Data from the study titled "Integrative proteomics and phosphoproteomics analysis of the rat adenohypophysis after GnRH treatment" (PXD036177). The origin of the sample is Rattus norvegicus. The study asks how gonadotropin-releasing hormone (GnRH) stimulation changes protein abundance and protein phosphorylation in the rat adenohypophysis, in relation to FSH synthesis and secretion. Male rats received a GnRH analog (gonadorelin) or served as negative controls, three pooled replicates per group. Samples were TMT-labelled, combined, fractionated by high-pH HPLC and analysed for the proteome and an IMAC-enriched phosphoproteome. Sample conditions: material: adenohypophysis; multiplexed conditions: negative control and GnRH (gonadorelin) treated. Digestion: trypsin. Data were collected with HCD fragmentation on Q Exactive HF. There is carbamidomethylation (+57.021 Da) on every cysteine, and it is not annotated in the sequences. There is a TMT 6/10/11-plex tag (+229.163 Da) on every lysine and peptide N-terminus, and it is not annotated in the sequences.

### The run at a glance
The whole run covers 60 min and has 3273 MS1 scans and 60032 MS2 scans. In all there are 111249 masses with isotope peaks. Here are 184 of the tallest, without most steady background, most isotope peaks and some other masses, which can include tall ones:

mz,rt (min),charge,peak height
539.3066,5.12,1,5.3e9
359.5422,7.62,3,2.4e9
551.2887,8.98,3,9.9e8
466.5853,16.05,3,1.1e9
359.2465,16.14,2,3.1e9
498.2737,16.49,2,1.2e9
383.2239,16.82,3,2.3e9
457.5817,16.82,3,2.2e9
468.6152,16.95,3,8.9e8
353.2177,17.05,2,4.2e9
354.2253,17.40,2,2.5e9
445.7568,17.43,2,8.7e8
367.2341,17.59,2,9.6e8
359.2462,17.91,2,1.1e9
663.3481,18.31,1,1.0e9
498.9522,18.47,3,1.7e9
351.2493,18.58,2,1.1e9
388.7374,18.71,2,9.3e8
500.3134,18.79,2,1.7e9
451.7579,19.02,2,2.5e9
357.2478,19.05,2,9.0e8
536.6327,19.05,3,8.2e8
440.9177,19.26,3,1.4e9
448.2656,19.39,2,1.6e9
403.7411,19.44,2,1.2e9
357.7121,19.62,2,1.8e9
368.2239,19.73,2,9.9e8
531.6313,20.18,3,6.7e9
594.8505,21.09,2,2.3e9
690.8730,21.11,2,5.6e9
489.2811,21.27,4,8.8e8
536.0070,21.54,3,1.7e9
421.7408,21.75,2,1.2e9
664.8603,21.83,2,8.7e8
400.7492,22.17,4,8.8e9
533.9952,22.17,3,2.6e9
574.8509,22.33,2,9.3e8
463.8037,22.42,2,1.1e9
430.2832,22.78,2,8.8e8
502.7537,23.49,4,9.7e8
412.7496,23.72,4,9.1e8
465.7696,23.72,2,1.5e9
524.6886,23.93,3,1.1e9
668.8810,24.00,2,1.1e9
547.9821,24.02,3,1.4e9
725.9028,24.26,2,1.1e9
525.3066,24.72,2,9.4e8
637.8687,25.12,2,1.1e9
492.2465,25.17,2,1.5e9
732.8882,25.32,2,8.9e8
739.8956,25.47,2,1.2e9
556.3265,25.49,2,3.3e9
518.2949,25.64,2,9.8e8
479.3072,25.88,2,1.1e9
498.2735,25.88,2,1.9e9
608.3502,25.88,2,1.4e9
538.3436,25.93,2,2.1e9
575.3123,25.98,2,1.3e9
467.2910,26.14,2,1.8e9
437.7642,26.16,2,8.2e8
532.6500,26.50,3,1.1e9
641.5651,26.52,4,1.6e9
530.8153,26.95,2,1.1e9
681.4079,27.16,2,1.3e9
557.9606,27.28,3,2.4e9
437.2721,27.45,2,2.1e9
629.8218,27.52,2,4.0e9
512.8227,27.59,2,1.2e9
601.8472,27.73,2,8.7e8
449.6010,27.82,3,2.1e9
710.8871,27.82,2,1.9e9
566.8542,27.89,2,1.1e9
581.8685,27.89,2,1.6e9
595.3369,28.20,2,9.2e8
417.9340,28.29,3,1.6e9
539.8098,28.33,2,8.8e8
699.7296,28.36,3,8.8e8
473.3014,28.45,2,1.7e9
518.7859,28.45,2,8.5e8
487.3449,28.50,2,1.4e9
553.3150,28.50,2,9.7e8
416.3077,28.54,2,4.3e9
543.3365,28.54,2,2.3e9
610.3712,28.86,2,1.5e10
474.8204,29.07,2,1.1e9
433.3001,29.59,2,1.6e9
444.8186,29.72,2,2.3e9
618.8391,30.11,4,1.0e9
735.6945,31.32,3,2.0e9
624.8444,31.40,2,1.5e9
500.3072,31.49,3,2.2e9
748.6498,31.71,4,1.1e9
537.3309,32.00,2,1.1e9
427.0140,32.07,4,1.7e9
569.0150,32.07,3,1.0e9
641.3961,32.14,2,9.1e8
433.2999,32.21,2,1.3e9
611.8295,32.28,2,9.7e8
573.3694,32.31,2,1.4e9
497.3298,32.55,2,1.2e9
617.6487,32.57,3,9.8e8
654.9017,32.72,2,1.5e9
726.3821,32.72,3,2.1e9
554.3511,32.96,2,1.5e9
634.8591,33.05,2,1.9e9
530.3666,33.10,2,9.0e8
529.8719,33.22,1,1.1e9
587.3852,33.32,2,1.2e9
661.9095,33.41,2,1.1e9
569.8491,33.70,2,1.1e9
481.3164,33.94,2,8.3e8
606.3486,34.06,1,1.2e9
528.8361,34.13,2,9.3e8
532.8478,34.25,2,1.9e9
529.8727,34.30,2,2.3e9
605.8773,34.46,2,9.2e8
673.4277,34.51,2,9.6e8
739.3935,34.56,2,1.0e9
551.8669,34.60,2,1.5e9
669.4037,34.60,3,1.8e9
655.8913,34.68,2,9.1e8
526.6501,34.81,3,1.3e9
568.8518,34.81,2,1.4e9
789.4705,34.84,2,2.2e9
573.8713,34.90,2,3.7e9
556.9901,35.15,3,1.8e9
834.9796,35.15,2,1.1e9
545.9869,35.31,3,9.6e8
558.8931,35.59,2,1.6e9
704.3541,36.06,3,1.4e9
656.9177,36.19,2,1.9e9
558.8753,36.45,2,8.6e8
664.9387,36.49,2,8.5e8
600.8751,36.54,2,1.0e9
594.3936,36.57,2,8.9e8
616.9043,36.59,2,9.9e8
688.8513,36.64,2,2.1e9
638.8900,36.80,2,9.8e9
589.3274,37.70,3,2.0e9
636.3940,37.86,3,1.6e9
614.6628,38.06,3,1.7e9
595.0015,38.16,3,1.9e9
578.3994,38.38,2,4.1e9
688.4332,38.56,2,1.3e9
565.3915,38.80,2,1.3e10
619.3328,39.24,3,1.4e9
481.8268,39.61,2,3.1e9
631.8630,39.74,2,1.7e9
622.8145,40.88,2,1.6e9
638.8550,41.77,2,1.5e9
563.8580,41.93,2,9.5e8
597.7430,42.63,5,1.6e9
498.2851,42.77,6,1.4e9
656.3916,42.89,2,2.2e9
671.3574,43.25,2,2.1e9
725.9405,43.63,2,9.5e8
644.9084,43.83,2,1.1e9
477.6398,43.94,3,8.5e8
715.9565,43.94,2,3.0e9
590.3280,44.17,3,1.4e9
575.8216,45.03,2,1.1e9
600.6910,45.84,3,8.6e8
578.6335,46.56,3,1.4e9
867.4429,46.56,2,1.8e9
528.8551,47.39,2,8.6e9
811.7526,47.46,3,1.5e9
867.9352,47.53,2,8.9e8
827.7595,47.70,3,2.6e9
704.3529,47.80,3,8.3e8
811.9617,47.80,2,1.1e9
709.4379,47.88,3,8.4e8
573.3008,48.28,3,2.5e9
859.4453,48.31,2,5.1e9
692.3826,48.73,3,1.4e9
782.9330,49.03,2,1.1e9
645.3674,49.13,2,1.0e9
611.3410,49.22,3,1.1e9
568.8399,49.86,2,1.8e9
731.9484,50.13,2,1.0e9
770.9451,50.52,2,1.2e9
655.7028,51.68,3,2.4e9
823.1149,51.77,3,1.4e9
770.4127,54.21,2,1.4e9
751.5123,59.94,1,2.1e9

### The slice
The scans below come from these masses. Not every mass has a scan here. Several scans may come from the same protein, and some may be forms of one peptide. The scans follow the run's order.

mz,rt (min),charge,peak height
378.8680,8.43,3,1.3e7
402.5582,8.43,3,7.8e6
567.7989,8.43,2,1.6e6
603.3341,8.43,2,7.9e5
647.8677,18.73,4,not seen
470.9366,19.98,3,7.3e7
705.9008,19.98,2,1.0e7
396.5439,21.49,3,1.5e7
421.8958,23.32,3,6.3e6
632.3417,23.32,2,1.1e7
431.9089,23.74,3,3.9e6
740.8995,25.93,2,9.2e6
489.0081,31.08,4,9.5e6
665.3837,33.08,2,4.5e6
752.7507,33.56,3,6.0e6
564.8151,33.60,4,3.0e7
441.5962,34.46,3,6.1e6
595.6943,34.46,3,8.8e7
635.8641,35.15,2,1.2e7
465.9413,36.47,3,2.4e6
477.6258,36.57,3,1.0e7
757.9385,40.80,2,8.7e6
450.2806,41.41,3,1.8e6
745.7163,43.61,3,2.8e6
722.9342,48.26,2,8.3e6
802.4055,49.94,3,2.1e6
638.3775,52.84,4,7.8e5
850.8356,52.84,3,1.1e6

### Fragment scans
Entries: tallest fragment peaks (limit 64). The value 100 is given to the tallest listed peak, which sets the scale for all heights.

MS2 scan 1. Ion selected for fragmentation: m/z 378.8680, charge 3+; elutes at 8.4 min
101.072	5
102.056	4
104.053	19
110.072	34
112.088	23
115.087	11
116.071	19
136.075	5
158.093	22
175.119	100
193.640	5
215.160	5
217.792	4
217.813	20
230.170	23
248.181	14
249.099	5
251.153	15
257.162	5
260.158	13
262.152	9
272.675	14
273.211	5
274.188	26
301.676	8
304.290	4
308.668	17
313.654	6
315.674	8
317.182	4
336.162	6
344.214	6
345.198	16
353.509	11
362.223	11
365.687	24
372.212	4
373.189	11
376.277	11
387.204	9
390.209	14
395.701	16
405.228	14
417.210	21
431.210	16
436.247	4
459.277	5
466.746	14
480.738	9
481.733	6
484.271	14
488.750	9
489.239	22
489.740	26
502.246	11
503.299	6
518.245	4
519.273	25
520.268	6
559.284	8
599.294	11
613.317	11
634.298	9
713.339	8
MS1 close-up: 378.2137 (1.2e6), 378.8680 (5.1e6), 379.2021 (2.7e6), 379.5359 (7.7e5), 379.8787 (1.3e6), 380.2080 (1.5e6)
Top hit: DRDNMVR
How sure: 99%
Interpreted peaks:
mz,ion
104.053,immonium M
112.088,immonium R-NH3
158.093,y1-NH3
175.119,y1
230.170,cleaved tag
251.153,b2 2+
257.162,y2-NH3
274.188,y2
308.668,b3 2+
345.198,b1
365.687,b4 2+
373.189,precursor-NH3 3+
395.701,y6 2+
405.228,y3
431.210,b5 2+
480.738,b6 2+
484.271,b2-NH3
502.246,y4-NH3
519.273,y4
599.294,b3-NH3
634.298,y5
713.339,b4-NH3

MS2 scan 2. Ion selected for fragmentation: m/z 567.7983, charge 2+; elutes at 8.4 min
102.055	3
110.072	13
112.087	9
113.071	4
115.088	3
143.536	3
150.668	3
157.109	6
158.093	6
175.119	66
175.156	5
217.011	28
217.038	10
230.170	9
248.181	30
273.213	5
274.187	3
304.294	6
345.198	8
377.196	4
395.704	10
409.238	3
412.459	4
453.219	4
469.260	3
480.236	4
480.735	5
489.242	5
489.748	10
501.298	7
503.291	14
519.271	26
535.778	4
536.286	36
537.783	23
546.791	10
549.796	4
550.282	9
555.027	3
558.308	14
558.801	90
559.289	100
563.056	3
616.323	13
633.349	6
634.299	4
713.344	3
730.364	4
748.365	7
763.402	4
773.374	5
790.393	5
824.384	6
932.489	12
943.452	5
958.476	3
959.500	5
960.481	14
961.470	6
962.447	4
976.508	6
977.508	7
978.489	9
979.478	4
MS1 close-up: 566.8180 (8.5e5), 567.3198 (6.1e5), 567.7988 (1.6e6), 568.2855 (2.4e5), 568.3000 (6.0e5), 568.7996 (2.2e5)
Same neutral mass as scan 1, at another charge and at about the same time. Recurring here: scan 1's b1, b6 2+, y1, y2, y4, y5 and y6 2+.
Top hit: DRDNMVR
How sure: 99%
Interpreted peaks:
mz,ion
112.087,immonium R-NH3
157.109,y1-H2O
158.093,y1-NH3
175.119,y1
230.170,cleaved tag
274.187,y2
345.198,b1
395.704,y6 2+
480.735,b6 2+
501.298,b2
519.271,y4
558.801,precursor-H2O 2+
559.289,precursor-NH3 2+
616.323,b3
634.299,y5
713.344,b4-NH3
730.364,b4
773.374,y6-NH3
790.393,y6
943.452,b6-NH3
960.481,b6

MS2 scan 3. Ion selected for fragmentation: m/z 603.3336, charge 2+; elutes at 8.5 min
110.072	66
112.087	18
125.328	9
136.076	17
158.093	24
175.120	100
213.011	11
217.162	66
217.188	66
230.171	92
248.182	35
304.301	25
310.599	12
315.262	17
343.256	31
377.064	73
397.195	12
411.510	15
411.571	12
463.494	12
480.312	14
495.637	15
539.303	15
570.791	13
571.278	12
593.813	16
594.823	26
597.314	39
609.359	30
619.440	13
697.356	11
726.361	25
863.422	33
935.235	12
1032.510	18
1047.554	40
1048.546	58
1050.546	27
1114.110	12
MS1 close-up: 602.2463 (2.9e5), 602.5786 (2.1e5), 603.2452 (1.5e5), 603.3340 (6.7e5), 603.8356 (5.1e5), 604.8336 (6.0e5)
Top hit: LHEVGHER
How sure: 95%
Interpreted peaks:
mz,ion
110.072,immonium H
112.087,immonium R-NH3
158.093,y1-NH3
175.120,y1
230.171,cleaved tag
315.262,a1
343.256,b1
480.312,b2
594.823,precursor-NH3 2+
597.314,y5
609.359,b3
726.361,y6
863.422,y7

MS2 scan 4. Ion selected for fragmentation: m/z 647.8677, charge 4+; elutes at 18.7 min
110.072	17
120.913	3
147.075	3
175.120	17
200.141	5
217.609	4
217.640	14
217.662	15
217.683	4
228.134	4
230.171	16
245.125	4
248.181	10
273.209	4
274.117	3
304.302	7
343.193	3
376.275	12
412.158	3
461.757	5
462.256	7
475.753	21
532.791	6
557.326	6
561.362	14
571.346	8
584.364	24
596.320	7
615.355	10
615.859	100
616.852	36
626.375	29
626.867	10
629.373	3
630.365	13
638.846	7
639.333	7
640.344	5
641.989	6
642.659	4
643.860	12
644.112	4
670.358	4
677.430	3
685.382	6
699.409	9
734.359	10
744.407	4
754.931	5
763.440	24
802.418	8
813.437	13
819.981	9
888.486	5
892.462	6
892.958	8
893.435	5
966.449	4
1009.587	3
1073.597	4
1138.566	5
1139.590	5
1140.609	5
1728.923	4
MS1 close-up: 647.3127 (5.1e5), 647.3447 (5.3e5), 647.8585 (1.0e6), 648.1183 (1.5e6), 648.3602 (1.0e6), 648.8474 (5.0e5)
Top hit: QAQQQHIQQQGTRPPGLSK
How sure: 99%
Interpreted peaks:
mz,ion
110.072,immonium H
230.171,cleaved tag
376.275,y1
475.753,b6 2+
557.326,b3
571.346,y9 2+
596.320,b8 2+
626.375,y10-H2O 2+
626.867,y10-NH3 2+
685.382,b4
699.409,y11 2+
744.407,y18 3+
754.931,y12-NH3 2+
763.440,y12 2+
813.437,b5
819.981,y13 2+

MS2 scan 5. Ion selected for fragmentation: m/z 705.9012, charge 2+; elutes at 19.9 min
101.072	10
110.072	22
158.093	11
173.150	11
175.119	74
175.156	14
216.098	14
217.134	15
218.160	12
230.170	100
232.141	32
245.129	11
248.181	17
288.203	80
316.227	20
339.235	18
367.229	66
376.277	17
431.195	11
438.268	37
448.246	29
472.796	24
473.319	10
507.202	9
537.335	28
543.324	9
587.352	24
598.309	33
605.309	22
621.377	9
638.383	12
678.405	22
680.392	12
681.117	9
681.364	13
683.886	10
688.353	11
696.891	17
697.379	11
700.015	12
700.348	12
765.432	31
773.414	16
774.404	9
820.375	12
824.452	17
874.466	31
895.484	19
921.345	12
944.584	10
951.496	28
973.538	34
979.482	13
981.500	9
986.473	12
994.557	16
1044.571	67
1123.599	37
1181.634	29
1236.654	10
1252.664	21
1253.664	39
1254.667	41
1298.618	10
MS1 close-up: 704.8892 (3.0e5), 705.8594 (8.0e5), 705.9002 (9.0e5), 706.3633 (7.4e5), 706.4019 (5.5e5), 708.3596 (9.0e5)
Top hit: HAVTGEAVELR
How sure: 99%
Interpreted peaks:
mz,ion
110.072,immonium H
158.093,y1-NH3
175.119,y1
230.170,cleaved tag
288.203,y2
339.235,a1
367.229,b1
438.268,b2
448.246,b7 2+
537.335,b3
587.352,y5
638.383,b4
696.891,precursor-H2O 2+
773.414,y7
824.452,b6
874.466,y8
895.484,b7
973.538,y9
994.557,b8
1044.571,y10
1123.599,b9

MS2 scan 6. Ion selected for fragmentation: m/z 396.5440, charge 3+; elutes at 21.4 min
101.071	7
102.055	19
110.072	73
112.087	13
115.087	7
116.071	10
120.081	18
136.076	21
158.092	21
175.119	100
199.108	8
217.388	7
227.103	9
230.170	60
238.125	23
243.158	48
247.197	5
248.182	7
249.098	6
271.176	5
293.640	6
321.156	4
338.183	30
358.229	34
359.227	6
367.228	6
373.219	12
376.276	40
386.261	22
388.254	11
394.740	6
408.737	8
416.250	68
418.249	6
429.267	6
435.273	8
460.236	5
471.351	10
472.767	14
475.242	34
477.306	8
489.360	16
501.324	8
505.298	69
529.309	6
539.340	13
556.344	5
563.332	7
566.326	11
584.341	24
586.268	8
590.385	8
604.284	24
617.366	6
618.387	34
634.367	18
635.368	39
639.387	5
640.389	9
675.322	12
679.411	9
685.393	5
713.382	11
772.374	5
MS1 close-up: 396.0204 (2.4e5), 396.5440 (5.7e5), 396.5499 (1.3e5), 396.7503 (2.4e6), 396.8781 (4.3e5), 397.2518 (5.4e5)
Top hit: WPAEHYR
How sure: 99%
Interpreted peaks:
mz,ion
102.055,immonium E
110.072,immonium H
112.087,immonium R-NH3
136.076,immonium Y
158.092,y1-NH3
175.119,y1
230.170,cleaved tag
238.125,y3 2+
293.640,y4-H2O 2+
321.156,y2-NH3
338.183,y2
388.254,a1
416.250,b1
475.242,y3
556.344,a3
566.326,b3-H2O
584.341,b3
586.268,y4-H2O
604.284,y4
675.322,y5
713.382,b4
772.374,y6

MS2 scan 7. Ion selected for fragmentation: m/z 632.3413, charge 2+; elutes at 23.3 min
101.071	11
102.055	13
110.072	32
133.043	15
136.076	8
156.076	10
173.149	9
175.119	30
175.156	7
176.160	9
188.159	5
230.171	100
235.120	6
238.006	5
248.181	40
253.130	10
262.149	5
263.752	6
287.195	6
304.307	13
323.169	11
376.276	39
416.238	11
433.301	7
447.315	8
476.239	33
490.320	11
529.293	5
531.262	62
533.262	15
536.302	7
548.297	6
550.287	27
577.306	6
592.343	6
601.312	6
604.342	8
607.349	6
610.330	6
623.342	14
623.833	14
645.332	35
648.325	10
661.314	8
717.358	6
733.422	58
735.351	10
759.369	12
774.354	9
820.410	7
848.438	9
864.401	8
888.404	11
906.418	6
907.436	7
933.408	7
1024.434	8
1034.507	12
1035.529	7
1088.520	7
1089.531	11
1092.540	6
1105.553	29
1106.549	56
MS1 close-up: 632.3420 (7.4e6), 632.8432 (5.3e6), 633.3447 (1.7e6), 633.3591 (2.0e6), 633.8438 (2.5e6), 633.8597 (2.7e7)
Top hit: GEDGWNK
How sure: 90%
Interpreted peaks:
mz,ion
102.055,immonium E
230.171,cleaved tag
287.195,b1
376.276,y1
416.238,b2
490.320,y2
531.262,b3
623.342,precursor-H2O 2+
623.833,precursor-NH3 2+
733.422,y4
774.354,b5
848.438,y5
888.404,b6
Probably co-isolated: MTGESECLNPSAQSR, charge 3, m/z 632.63; its peaks: y1 175.119, y2 262.149, y6 645.332, b4 648.325, b5 735.351, b6 864.401, b7 1024.434

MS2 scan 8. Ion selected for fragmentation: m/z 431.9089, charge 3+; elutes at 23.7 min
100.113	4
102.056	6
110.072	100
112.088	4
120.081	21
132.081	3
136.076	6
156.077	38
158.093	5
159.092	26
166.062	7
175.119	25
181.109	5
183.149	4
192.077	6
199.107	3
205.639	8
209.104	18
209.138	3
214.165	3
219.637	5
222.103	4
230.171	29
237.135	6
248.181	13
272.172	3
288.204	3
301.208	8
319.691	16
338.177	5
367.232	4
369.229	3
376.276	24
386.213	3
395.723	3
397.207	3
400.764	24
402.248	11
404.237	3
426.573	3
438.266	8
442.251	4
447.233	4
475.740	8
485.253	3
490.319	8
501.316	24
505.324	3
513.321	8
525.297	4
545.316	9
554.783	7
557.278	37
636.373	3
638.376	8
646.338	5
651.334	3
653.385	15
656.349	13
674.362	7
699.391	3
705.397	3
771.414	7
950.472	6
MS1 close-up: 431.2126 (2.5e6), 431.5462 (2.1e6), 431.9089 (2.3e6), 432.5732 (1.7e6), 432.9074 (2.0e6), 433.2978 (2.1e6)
Top hit: PDDVHVNIR
How sure: 99%
Interpreted peaks:
mz,ion
110.072,immonium H
112.088,immonium R-NH3
158.093,y1-NH3
175.119,y1
230.171,cleaved tag
288.204,y2
319.691,y5 2+
369.229,y6 2+
397.207,b5 2+
402.248,y3
442.251,b2
475.740,y8-NH3 2+
501.316,y4
557.278,b3
638.376,y5
656.349,b4
950.472,y8-NH3

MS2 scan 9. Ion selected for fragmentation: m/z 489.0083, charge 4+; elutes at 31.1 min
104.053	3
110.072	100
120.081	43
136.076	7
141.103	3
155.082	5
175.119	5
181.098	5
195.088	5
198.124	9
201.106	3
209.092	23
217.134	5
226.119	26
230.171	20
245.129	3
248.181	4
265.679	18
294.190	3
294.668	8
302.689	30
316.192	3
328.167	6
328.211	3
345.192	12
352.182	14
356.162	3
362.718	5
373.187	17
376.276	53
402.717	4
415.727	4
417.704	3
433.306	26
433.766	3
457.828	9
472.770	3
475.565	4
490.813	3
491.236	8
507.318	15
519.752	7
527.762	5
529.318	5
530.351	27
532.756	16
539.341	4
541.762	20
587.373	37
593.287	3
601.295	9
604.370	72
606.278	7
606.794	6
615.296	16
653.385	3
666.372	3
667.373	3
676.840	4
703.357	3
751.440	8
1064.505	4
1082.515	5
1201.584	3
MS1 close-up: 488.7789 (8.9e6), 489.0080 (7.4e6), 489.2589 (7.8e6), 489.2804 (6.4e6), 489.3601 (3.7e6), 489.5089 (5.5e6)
Top hit: RSDDMFTFHGPGK
How sure: 99%
Interpreted peaks:
mz,ion
104.053,immonium M
110.072,immonium H
120.081,immonium F
155.082,internal-GP
195.088,internal-HG
230.171,cleaved tag
265.679,y3 2+
294.190,y4 2+
294.668,b3 2+
352.182,b4 2+
362.718,y5 2+
376.276,y1
417.704,b5 2+
491.236,b6 2+
530.351,y3
532.756,b7-H2O 2+
541.762,b7 2+
587.373,y4
615.296,b8 2+
703.357,b4
1064.505,b7-H2O
1082.515,b7

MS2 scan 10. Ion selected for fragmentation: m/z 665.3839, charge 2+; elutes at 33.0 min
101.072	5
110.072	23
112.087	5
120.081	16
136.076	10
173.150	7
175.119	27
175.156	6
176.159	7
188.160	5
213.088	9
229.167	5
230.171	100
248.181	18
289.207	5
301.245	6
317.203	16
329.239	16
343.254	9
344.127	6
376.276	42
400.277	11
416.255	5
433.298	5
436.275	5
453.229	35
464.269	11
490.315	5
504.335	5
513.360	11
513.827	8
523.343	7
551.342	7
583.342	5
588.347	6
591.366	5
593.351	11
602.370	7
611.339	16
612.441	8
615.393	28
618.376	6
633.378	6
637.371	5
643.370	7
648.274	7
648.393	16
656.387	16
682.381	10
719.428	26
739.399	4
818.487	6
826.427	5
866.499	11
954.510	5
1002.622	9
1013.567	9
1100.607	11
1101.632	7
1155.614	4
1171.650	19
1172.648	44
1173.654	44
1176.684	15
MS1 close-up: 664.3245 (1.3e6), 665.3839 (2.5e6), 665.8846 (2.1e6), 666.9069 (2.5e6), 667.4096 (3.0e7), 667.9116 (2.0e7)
Top hit: SFFAGSQK
How sure: 99%
Interpreted peaks:
mz,ion
101.072,immonium Q
120.081,immonium F
230.171,cleaved tag
289.207,a1
317.203,b1
376.276,y1
436.275,a2
464.269,b2
504.335,y2
583.342,a3
591.366,y3
611.339,b3
648.393,y4
656.387,precursor-H2O 2+
682.381,b4
719.428,y5
739.399,b5
826.427,b6
866.499,y6
1013.567,y7

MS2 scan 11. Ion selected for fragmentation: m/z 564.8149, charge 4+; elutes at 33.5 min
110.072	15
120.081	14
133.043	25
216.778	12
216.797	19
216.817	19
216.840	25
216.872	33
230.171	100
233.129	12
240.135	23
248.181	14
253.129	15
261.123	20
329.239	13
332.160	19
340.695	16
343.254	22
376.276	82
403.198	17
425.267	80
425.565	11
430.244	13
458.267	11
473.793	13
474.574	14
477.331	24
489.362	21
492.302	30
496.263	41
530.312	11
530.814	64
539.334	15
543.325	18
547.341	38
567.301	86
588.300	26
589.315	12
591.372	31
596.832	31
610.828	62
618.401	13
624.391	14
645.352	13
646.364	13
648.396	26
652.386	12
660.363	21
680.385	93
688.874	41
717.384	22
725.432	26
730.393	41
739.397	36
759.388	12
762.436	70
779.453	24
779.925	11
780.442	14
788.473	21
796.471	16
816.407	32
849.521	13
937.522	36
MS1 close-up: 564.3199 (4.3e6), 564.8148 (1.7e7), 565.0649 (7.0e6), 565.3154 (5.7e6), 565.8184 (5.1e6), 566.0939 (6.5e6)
Top hit: FKDPNCVGTVLASRPH
How sure: 99%
Interpreted peaks:
mz,ion
110.072,immonium H
120.081,immonium F
133.043,immonium C(cam)
230.171,cleaved tag
253.129,y2
340.695,y6 2+
425.267,b3 2+
473.793,b4 2+
496.263,y4
530.814,b5 2+
567.301,y5
610.828,b6 2+
660.363,b7 2+
680.385,y6
688.874,b8 2+
730.393,b9-H2O 2+
739.397,b9 2+
779.453,y7
779.925,b10-H2O 2+
849.521,b3
937.522,y9

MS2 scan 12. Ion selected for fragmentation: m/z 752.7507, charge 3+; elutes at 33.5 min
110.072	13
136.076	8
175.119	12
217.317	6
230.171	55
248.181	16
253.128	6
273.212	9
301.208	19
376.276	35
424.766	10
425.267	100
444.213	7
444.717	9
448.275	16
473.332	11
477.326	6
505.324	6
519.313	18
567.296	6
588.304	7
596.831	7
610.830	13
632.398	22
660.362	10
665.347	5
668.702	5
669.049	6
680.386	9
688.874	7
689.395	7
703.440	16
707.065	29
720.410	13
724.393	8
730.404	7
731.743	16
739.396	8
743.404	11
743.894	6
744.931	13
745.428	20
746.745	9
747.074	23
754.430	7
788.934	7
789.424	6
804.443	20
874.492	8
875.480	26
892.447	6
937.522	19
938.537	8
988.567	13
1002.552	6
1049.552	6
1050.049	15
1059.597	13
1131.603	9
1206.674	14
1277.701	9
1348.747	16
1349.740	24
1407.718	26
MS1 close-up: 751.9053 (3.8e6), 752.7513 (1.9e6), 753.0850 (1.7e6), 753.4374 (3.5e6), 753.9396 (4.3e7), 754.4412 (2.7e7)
The same neutral mass as scan 11, at another charge and at about the same time. Recurring here: scan 11's b6 2+, b7 2+, b8 2+, b9 2+, y2, y5, y6 and y9.
Top hit: FKDPNCVGTVLASRPH
How sure: 99%
Interpreted peaks:
mz,ion
110.072,immonium H
230.171,cleaved tag
253.128,y2
425.267,b3 2+
567.296,y5
610.830,b6 2+
660.362,b7 2+
680.386,y6
688.874,b8 2+
730.404,b9-H2O 2+
739.396,b9 2+
746.745,precursor-H2O 3+
747.074,precursor-NH3 3+
788.934,b10 2+
937.522,y9
1002.552,b14 2+
1407.718,y13

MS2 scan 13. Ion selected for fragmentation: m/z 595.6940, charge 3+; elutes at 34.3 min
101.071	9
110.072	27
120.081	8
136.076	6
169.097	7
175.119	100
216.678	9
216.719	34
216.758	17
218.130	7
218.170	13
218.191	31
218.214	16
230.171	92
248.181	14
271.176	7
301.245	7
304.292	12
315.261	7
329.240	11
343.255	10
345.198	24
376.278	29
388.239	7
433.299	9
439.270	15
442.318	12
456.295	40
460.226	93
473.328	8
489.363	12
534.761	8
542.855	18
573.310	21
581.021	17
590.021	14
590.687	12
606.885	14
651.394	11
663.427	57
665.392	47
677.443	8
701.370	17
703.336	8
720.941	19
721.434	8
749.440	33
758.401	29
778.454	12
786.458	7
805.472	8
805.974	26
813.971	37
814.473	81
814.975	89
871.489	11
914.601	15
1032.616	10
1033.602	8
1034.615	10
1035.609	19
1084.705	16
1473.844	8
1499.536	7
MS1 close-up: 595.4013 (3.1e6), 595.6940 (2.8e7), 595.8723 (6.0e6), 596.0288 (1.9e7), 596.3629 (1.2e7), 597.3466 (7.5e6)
Top hit: DDQLALTPIGRK
How sure: 20%
Runners-up: DDLQALTPIGRK [5%]; anything else [75%]
These differ by one swap of neighbours.
Interpreted peaks (top candidate):
mz,ion
101.071,immonium Q
230.171,cleaved tag
345.198,b1
376.278,y1
460.226,b2
542.855,y8 2+
590.021,precursor-NH3 3+
663.427,y10 2+
701.370,b4
720.941,y11 2+
1084.705,y8

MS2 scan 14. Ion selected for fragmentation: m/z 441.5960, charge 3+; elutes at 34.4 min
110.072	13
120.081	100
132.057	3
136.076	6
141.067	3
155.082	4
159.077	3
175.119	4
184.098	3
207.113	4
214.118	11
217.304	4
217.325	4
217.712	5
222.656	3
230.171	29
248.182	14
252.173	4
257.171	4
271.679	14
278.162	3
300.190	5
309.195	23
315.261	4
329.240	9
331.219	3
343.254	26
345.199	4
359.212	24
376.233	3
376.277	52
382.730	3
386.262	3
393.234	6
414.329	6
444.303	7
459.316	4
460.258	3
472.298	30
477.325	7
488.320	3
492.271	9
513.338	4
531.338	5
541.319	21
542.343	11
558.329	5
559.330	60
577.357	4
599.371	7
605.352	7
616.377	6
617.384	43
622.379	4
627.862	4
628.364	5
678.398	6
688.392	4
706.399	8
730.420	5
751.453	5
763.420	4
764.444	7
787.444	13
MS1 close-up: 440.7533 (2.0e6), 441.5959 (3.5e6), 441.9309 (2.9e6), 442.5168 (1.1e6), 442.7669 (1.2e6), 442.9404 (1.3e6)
Top hit: IESFGSPK
How sure: 99%
Interpreted peaks:
mz,ion
120.081,immonium F
230.171,cleaved tag
271.679,y3-H2O 2+
300.190,y4-H2O 2+
309.195,y4 2+
315.261,a1
343.254,b1
376.277,y1
382.730,y5 2+
444.303,a2
472.298,b2
531.338,a3
541.319,b3-H2O
559.330,b3
599.371,y4-H2O
617.384,y4
688.392,b4-H2O
706.399,b4
763.420,b5

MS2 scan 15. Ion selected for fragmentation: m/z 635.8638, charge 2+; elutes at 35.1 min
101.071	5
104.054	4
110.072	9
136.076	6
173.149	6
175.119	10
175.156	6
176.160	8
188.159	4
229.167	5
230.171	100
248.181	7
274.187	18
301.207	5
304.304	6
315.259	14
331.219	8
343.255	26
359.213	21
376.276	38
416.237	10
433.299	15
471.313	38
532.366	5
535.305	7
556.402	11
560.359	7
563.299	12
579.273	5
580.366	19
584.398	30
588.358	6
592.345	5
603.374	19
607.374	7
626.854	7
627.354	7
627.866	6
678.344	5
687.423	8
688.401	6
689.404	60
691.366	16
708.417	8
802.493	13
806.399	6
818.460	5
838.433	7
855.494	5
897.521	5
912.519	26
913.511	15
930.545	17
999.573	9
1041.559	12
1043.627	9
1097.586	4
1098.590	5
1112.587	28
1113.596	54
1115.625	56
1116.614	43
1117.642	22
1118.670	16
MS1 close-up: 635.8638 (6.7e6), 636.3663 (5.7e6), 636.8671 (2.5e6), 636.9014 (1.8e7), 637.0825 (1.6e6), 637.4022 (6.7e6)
Top hit: EGFQFGK
How sure: 99%
Interpreted peaks:
mz,ion
101.071,immonium Q
230.171,cleaved tag
331.219,a1
359.213,b1
376.276,y1
416.237,b2
433.299,y2
535.305,a3
563.299,b3
580.366,y3
626.854,precursor-H2O 2+
627.354,precursor-NH3 2+
691.366,b4
708.417,y4
838.433,b5
855.494,y5
912.519,y6

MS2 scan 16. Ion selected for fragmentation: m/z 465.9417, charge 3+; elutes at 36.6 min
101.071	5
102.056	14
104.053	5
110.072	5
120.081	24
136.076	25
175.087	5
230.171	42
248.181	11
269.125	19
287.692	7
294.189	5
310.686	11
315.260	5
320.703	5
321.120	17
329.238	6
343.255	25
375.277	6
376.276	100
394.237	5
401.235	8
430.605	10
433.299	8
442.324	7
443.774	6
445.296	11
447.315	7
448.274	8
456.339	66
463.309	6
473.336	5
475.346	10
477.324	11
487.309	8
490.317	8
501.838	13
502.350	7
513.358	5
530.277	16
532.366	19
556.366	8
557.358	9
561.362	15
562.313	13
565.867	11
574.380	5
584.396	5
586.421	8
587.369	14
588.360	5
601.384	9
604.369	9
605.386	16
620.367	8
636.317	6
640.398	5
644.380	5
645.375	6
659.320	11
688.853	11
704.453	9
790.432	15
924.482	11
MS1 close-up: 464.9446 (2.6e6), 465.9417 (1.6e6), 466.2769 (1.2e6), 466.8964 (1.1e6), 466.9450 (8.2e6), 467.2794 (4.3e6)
Top hit: FALM(+15.99)TPNK
How sure: 95%
Interpreted peaks:
mz,ion
104.053,immonium M
120.081,immonium F
230.171,cleaved tag
294.189,y3 2+
376.276,y1
448.274,b2
490.317,y2
561.362,b3
587.369,y3

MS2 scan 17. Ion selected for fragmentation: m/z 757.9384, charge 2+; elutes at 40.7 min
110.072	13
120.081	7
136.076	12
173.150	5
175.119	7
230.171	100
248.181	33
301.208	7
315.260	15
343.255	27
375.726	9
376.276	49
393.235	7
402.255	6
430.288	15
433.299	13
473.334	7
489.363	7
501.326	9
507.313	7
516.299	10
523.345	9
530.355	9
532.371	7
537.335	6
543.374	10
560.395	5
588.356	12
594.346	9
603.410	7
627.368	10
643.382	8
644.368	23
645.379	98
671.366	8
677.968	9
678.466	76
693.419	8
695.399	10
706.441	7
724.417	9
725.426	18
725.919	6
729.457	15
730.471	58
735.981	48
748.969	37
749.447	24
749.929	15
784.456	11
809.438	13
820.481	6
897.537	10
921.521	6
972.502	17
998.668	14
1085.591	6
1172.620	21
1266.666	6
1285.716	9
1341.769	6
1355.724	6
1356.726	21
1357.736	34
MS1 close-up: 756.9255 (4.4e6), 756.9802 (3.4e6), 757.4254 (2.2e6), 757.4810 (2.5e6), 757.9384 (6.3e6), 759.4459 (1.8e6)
Top hit: YVGISQDFK
How sure: 35%
Runners-up: ISAYMKTSR [5%]; anything else [60%]
The evidence is split between these peptides.
Interpreted peaks (top candidate):
mz,ion
120.081,immonium F
136.076,immonium Y
230.171,cleaved tag
376.276,y1
393.235,b1
523.345,y2
749.447,b5

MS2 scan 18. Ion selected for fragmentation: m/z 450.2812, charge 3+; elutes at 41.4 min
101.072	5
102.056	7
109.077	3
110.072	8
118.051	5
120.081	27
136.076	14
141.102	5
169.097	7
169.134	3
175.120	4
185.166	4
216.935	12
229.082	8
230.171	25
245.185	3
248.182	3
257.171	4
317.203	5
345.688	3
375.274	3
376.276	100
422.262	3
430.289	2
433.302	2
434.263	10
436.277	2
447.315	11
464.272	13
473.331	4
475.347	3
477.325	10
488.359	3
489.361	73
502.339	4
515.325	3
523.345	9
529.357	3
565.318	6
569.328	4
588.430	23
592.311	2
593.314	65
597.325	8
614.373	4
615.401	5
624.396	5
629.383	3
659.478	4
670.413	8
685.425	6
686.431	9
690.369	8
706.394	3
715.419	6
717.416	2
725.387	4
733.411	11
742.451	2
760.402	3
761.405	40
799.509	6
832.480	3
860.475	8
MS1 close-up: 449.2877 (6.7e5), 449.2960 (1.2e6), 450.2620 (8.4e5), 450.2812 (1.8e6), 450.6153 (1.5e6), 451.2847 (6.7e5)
Top hit: SFEPAVLK
How sure: 99%
Interpreted peaks:
mz,ion
102.056,immonium E
120.081,immonium F
141.102,internal-PA-CO
169.097,internal-PA
230.171,cleaved tag
245.185,y2 2+
317.203,b1
376.276,y1
436.277,a2
464.272,b2
489.361,y2
565.318,a3
588.430,y3
593.314,b3
690.369,b4
733.411,a5
761.405,b5
832.480,a6
860.475,b6

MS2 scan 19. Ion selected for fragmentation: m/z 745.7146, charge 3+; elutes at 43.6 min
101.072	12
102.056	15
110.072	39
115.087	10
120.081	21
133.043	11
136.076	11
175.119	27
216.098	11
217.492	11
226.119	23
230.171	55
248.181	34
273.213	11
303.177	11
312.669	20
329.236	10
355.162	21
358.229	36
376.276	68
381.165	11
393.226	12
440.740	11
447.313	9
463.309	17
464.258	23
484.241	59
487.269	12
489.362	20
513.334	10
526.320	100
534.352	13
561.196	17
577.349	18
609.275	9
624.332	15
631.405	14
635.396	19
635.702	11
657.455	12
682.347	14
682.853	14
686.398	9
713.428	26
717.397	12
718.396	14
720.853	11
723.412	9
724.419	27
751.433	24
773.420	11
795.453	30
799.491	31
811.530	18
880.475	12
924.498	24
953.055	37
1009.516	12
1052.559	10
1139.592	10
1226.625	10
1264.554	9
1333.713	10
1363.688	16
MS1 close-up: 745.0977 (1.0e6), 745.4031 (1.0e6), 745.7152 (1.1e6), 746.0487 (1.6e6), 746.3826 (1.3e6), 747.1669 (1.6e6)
Top hit: QPAPQEESSQEAFIAFAR
How sure: 99%
Interpreted peaks:
mz,ion
101.072,immonium Q
102.056,immonium E
120.081,immonium F
175.119,y1
230.171,cleaved tag
355.162,internal-PQE
358.229,b1
393.226,y3
464.258,y4
526.320,b3
577.349,y5
724.419,y6
751.433,b5
795.453,y7
880.475,b6
924.498,y8
1009.516,b7
1052.559,y9
1139.592,y10
1226.625,y11

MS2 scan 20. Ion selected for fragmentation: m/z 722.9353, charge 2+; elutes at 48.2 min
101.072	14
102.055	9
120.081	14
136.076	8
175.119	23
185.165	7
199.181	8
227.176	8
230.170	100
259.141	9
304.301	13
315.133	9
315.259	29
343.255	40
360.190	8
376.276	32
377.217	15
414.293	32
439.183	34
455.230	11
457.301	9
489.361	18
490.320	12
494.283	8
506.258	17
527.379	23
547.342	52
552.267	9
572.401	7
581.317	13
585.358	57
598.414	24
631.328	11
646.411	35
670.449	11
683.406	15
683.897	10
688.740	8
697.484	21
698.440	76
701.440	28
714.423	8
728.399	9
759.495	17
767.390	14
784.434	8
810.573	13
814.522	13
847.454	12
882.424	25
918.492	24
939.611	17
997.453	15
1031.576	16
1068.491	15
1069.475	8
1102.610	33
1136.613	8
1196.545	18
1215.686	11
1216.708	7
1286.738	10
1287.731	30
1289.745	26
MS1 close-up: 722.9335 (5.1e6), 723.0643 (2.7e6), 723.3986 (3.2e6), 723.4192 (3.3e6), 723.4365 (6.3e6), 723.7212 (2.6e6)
Top hit: IAIAVLEETTR
How sure: 99%
Interpreted peaks:
mz,ion
102.055,immonium E
175.119,y1
230.170,cleaved tag
259.141,y2-NH3
315.259,a1
343.255,b1
360.190,y3-NH3
377.217,y3
414.293,b2
506.258,y4
527.379,b3
598.414,b4
697.484,b5
714.423,precursor-NH3 2+
810.573,b6
847.454,y7
918.492,y8
939.611,b7
1031.576,y9
1102.610,y10

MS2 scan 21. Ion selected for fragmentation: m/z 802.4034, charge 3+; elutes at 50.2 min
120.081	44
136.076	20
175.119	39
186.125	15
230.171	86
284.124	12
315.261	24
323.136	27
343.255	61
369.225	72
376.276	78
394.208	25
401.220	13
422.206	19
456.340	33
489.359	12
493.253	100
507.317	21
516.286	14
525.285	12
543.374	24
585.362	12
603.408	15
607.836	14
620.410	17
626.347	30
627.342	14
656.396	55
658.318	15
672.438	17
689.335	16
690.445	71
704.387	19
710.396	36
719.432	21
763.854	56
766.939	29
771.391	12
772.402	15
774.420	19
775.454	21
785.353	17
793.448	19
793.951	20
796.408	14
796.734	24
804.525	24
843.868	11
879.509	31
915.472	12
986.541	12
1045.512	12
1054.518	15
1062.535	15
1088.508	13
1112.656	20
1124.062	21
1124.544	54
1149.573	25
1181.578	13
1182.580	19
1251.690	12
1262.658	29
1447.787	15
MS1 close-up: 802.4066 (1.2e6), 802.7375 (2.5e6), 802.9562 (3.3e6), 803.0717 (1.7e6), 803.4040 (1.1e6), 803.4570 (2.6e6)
Top hit: SYFSQYGEVVDCVIMK, carrying a sodium ion in place of a proton (+21.982 Da) at an undetermined site
How sure: 40%
Runners-up: anything else [60%]
Interpreted peaks:
mz,ion
120.081,immonium F
136.076,immonium Y
376.276,y1
507.317,y2
607.836,y8 2+
620.410,y3
627.342,b3
796.408,precursor-H2O 3+
796.734,precursor-NH3 3+
879.509,y5
1045.512,b7-NH3
1062.535,b7

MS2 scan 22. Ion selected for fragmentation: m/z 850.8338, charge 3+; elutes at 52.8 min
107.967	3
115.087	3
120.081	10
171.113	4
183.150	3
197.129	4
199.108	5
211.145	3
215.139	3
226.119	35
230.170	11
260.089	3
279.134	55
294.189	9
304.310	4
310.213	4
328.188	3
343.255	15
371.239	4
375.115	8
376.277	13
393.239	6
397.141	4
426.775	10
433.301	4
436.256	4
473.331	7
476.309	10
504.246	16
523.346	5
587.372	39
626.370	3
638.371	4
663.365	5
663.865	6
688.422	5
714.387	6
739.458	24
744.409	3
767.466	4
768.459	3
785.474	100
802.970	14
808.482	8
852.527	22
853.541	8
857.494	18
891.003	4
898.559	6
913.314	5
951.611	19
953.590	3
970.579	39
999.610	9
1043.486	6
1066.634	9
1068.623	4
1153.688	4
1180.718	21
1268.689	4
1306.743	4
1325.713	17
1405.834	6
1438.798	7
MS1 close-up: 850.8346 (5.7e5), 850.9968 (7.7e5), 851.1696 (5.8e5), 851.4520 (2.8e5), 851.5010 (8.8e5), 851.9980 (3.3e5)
Top hit: IPEGILVDSDGLITIPTPNK
How sure: 99%
Interpreted peaks:
mz,ion
171.113,internal-GI
183.150,internal-IP-CO
197.129,internal-IT-H2O
199.108,internal-PT
211.145,internal-IP
215.139,internal-IT
230.170,cleaved tag
260.089,internal-SDG
294.189,y3 2+
328.188,internal-LVD
343.255,b1
375.115,internal-DSDG
376.277,y1
393.239,y5 2+
587.372,y3
626.370,b4
688.422,y4
739.458,b5
767.466,y5-H2O
785.474,y5
852.527,b6
898.559,y6
951.611,b7
999.610,y7
1066.634,b8
1268.689,b10
1325.713,b11
1438.798,b12

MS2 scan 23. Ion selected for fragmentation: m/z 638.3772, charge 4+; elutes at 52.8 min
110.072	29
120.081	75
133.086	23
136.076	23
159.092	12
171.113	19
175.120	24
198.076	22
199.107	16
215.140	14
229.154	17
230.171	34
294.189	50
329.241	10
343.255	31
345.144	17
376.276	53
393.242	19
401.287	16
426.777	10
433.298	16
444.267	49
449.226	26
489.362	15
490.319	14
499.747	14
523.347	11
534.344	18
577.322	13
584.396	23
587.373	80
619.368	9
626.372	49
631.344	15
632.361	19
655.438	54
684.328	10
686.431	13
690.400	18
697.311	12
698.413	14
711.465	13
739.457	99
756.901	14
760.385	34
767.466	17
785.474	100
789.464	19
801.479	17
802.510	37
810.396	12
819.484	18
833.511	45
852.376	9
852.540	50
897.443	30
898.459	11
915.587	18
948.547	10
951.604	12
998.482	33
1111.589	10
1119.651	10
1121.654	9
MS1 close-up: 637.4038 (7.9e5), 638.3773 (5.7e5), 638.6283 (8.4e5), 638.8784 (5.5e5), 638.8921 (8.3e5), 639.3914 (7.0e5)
The same neutral mass as scan 22, at another charge and at about the same time. The peaks in common include scan 22's b5, b6, b7, y1, y3, y3 2+, y5 and y5 2+.
Top hit: IPEGILVDSDGLITIPTPNK
How sure: 90%
Interpreted peaks:
mz,ion
230.171,cleaved tag
294.189,y3 2+
343.255,b1
376.276,y1
393.242,y5 2+
490.319,y2
587.373,y3
626.372,b4
711.465,a5
739.457,b5
767.466,y5-H2O
785.474,y5
852.540,b6
951.604,b7

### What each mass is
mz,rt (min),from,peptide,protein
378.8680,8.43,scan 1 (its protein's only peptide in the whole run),DRDNMVR,Atp2b4 (rests on one peptide)
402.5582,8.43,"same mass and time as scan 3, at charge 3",LHEVGHER,Ppfia1
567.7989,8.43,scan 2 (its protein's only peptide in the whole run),DRDNMVR,Atp2b4 (rests on one peptide)
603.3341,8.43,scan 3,LHEVGHER,Ppfia1
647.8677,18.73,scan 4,QAQQQHIQQQGTRPPGLSK,Mga
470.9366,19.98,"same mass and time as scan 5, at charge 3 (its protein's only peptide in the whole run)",HAVTGEAVELR,Prxl2b (rests on one peptide)
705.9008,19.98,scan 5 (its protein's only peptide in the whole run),HAVTGEAVELR,Prxl2b (rests on one peptide)
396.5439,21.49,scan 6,WPAEHYR,Ranbp2
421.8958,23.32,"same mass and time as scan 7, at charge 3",GEDGWNK,Ranbp2
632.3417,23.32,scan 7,GEDGWNK,Ranbp2
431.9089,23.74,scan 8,PDDVHVNIR,Ranbp2
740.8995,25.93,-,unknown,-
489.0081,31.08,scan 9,RSDDMFTFHGPGK,Ranbp2
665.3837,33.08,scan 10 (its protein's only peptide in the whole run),SFFAGSQK,Ganc (rests on one peptide)
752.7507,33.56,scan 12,FKDPNCVGTVLASRPH,Dazap1
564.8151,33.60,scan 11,FKDPNCVGTVLASRPH,Dazap1
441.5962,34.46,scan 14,IESFGSPK,Ranbp2
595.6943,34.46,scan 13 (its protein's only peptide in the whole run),DDQLALTPIGRK (only a guess),"Dhx33, if the peptide is right (rests on one peptide)"
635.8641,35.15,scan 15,EGFQFGK,Ranbp2
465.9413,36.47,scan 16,FALM(+15.99)TPNK,Ranbp2
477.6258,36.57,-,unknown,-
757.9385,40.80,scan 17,YVGISQDFK (only a guess),"Mga, if the peptide is right"
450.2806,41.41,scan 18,SFEPAVLK,Fto
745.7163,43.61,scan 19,QPAPQEESSQEAFIAFAR,Efl1
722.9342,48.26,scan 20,IAIAVLEETTR,Ranbp2
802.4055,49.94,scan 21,"SYFSQYGEVVDCVIMK plus a sodium ion in place of a proton (+21.982 Da), site not determined (only a guess)","Dazap1, if the peptide is right"
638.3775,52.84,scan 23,IPEGILVDSDGLITIPTPNK,Efl1
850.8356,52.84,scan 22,IPEGILVDSDGLITIPTPNK,Efl1

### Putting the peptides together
- Scans 6, 7, 8, 9, 14, 15, 16 and 20: 8 peptides of E3 SUMO-protein ligase RanBP2 (Ranbp2, A0A8I5YC36). These scans cover residues 143-149, 162-170, 841-847, 1121-1133, 1403-1410, 1833-1839, 2342-2352 and 3092-3099 of its 3114 residues.
- Scans 19, 22 and 23: 2 peptides of Elongation factor-like GTPase 1 (Efl1, A6JCK4). These scans cover residues 493-510 and 728-747 of its 1127 residues.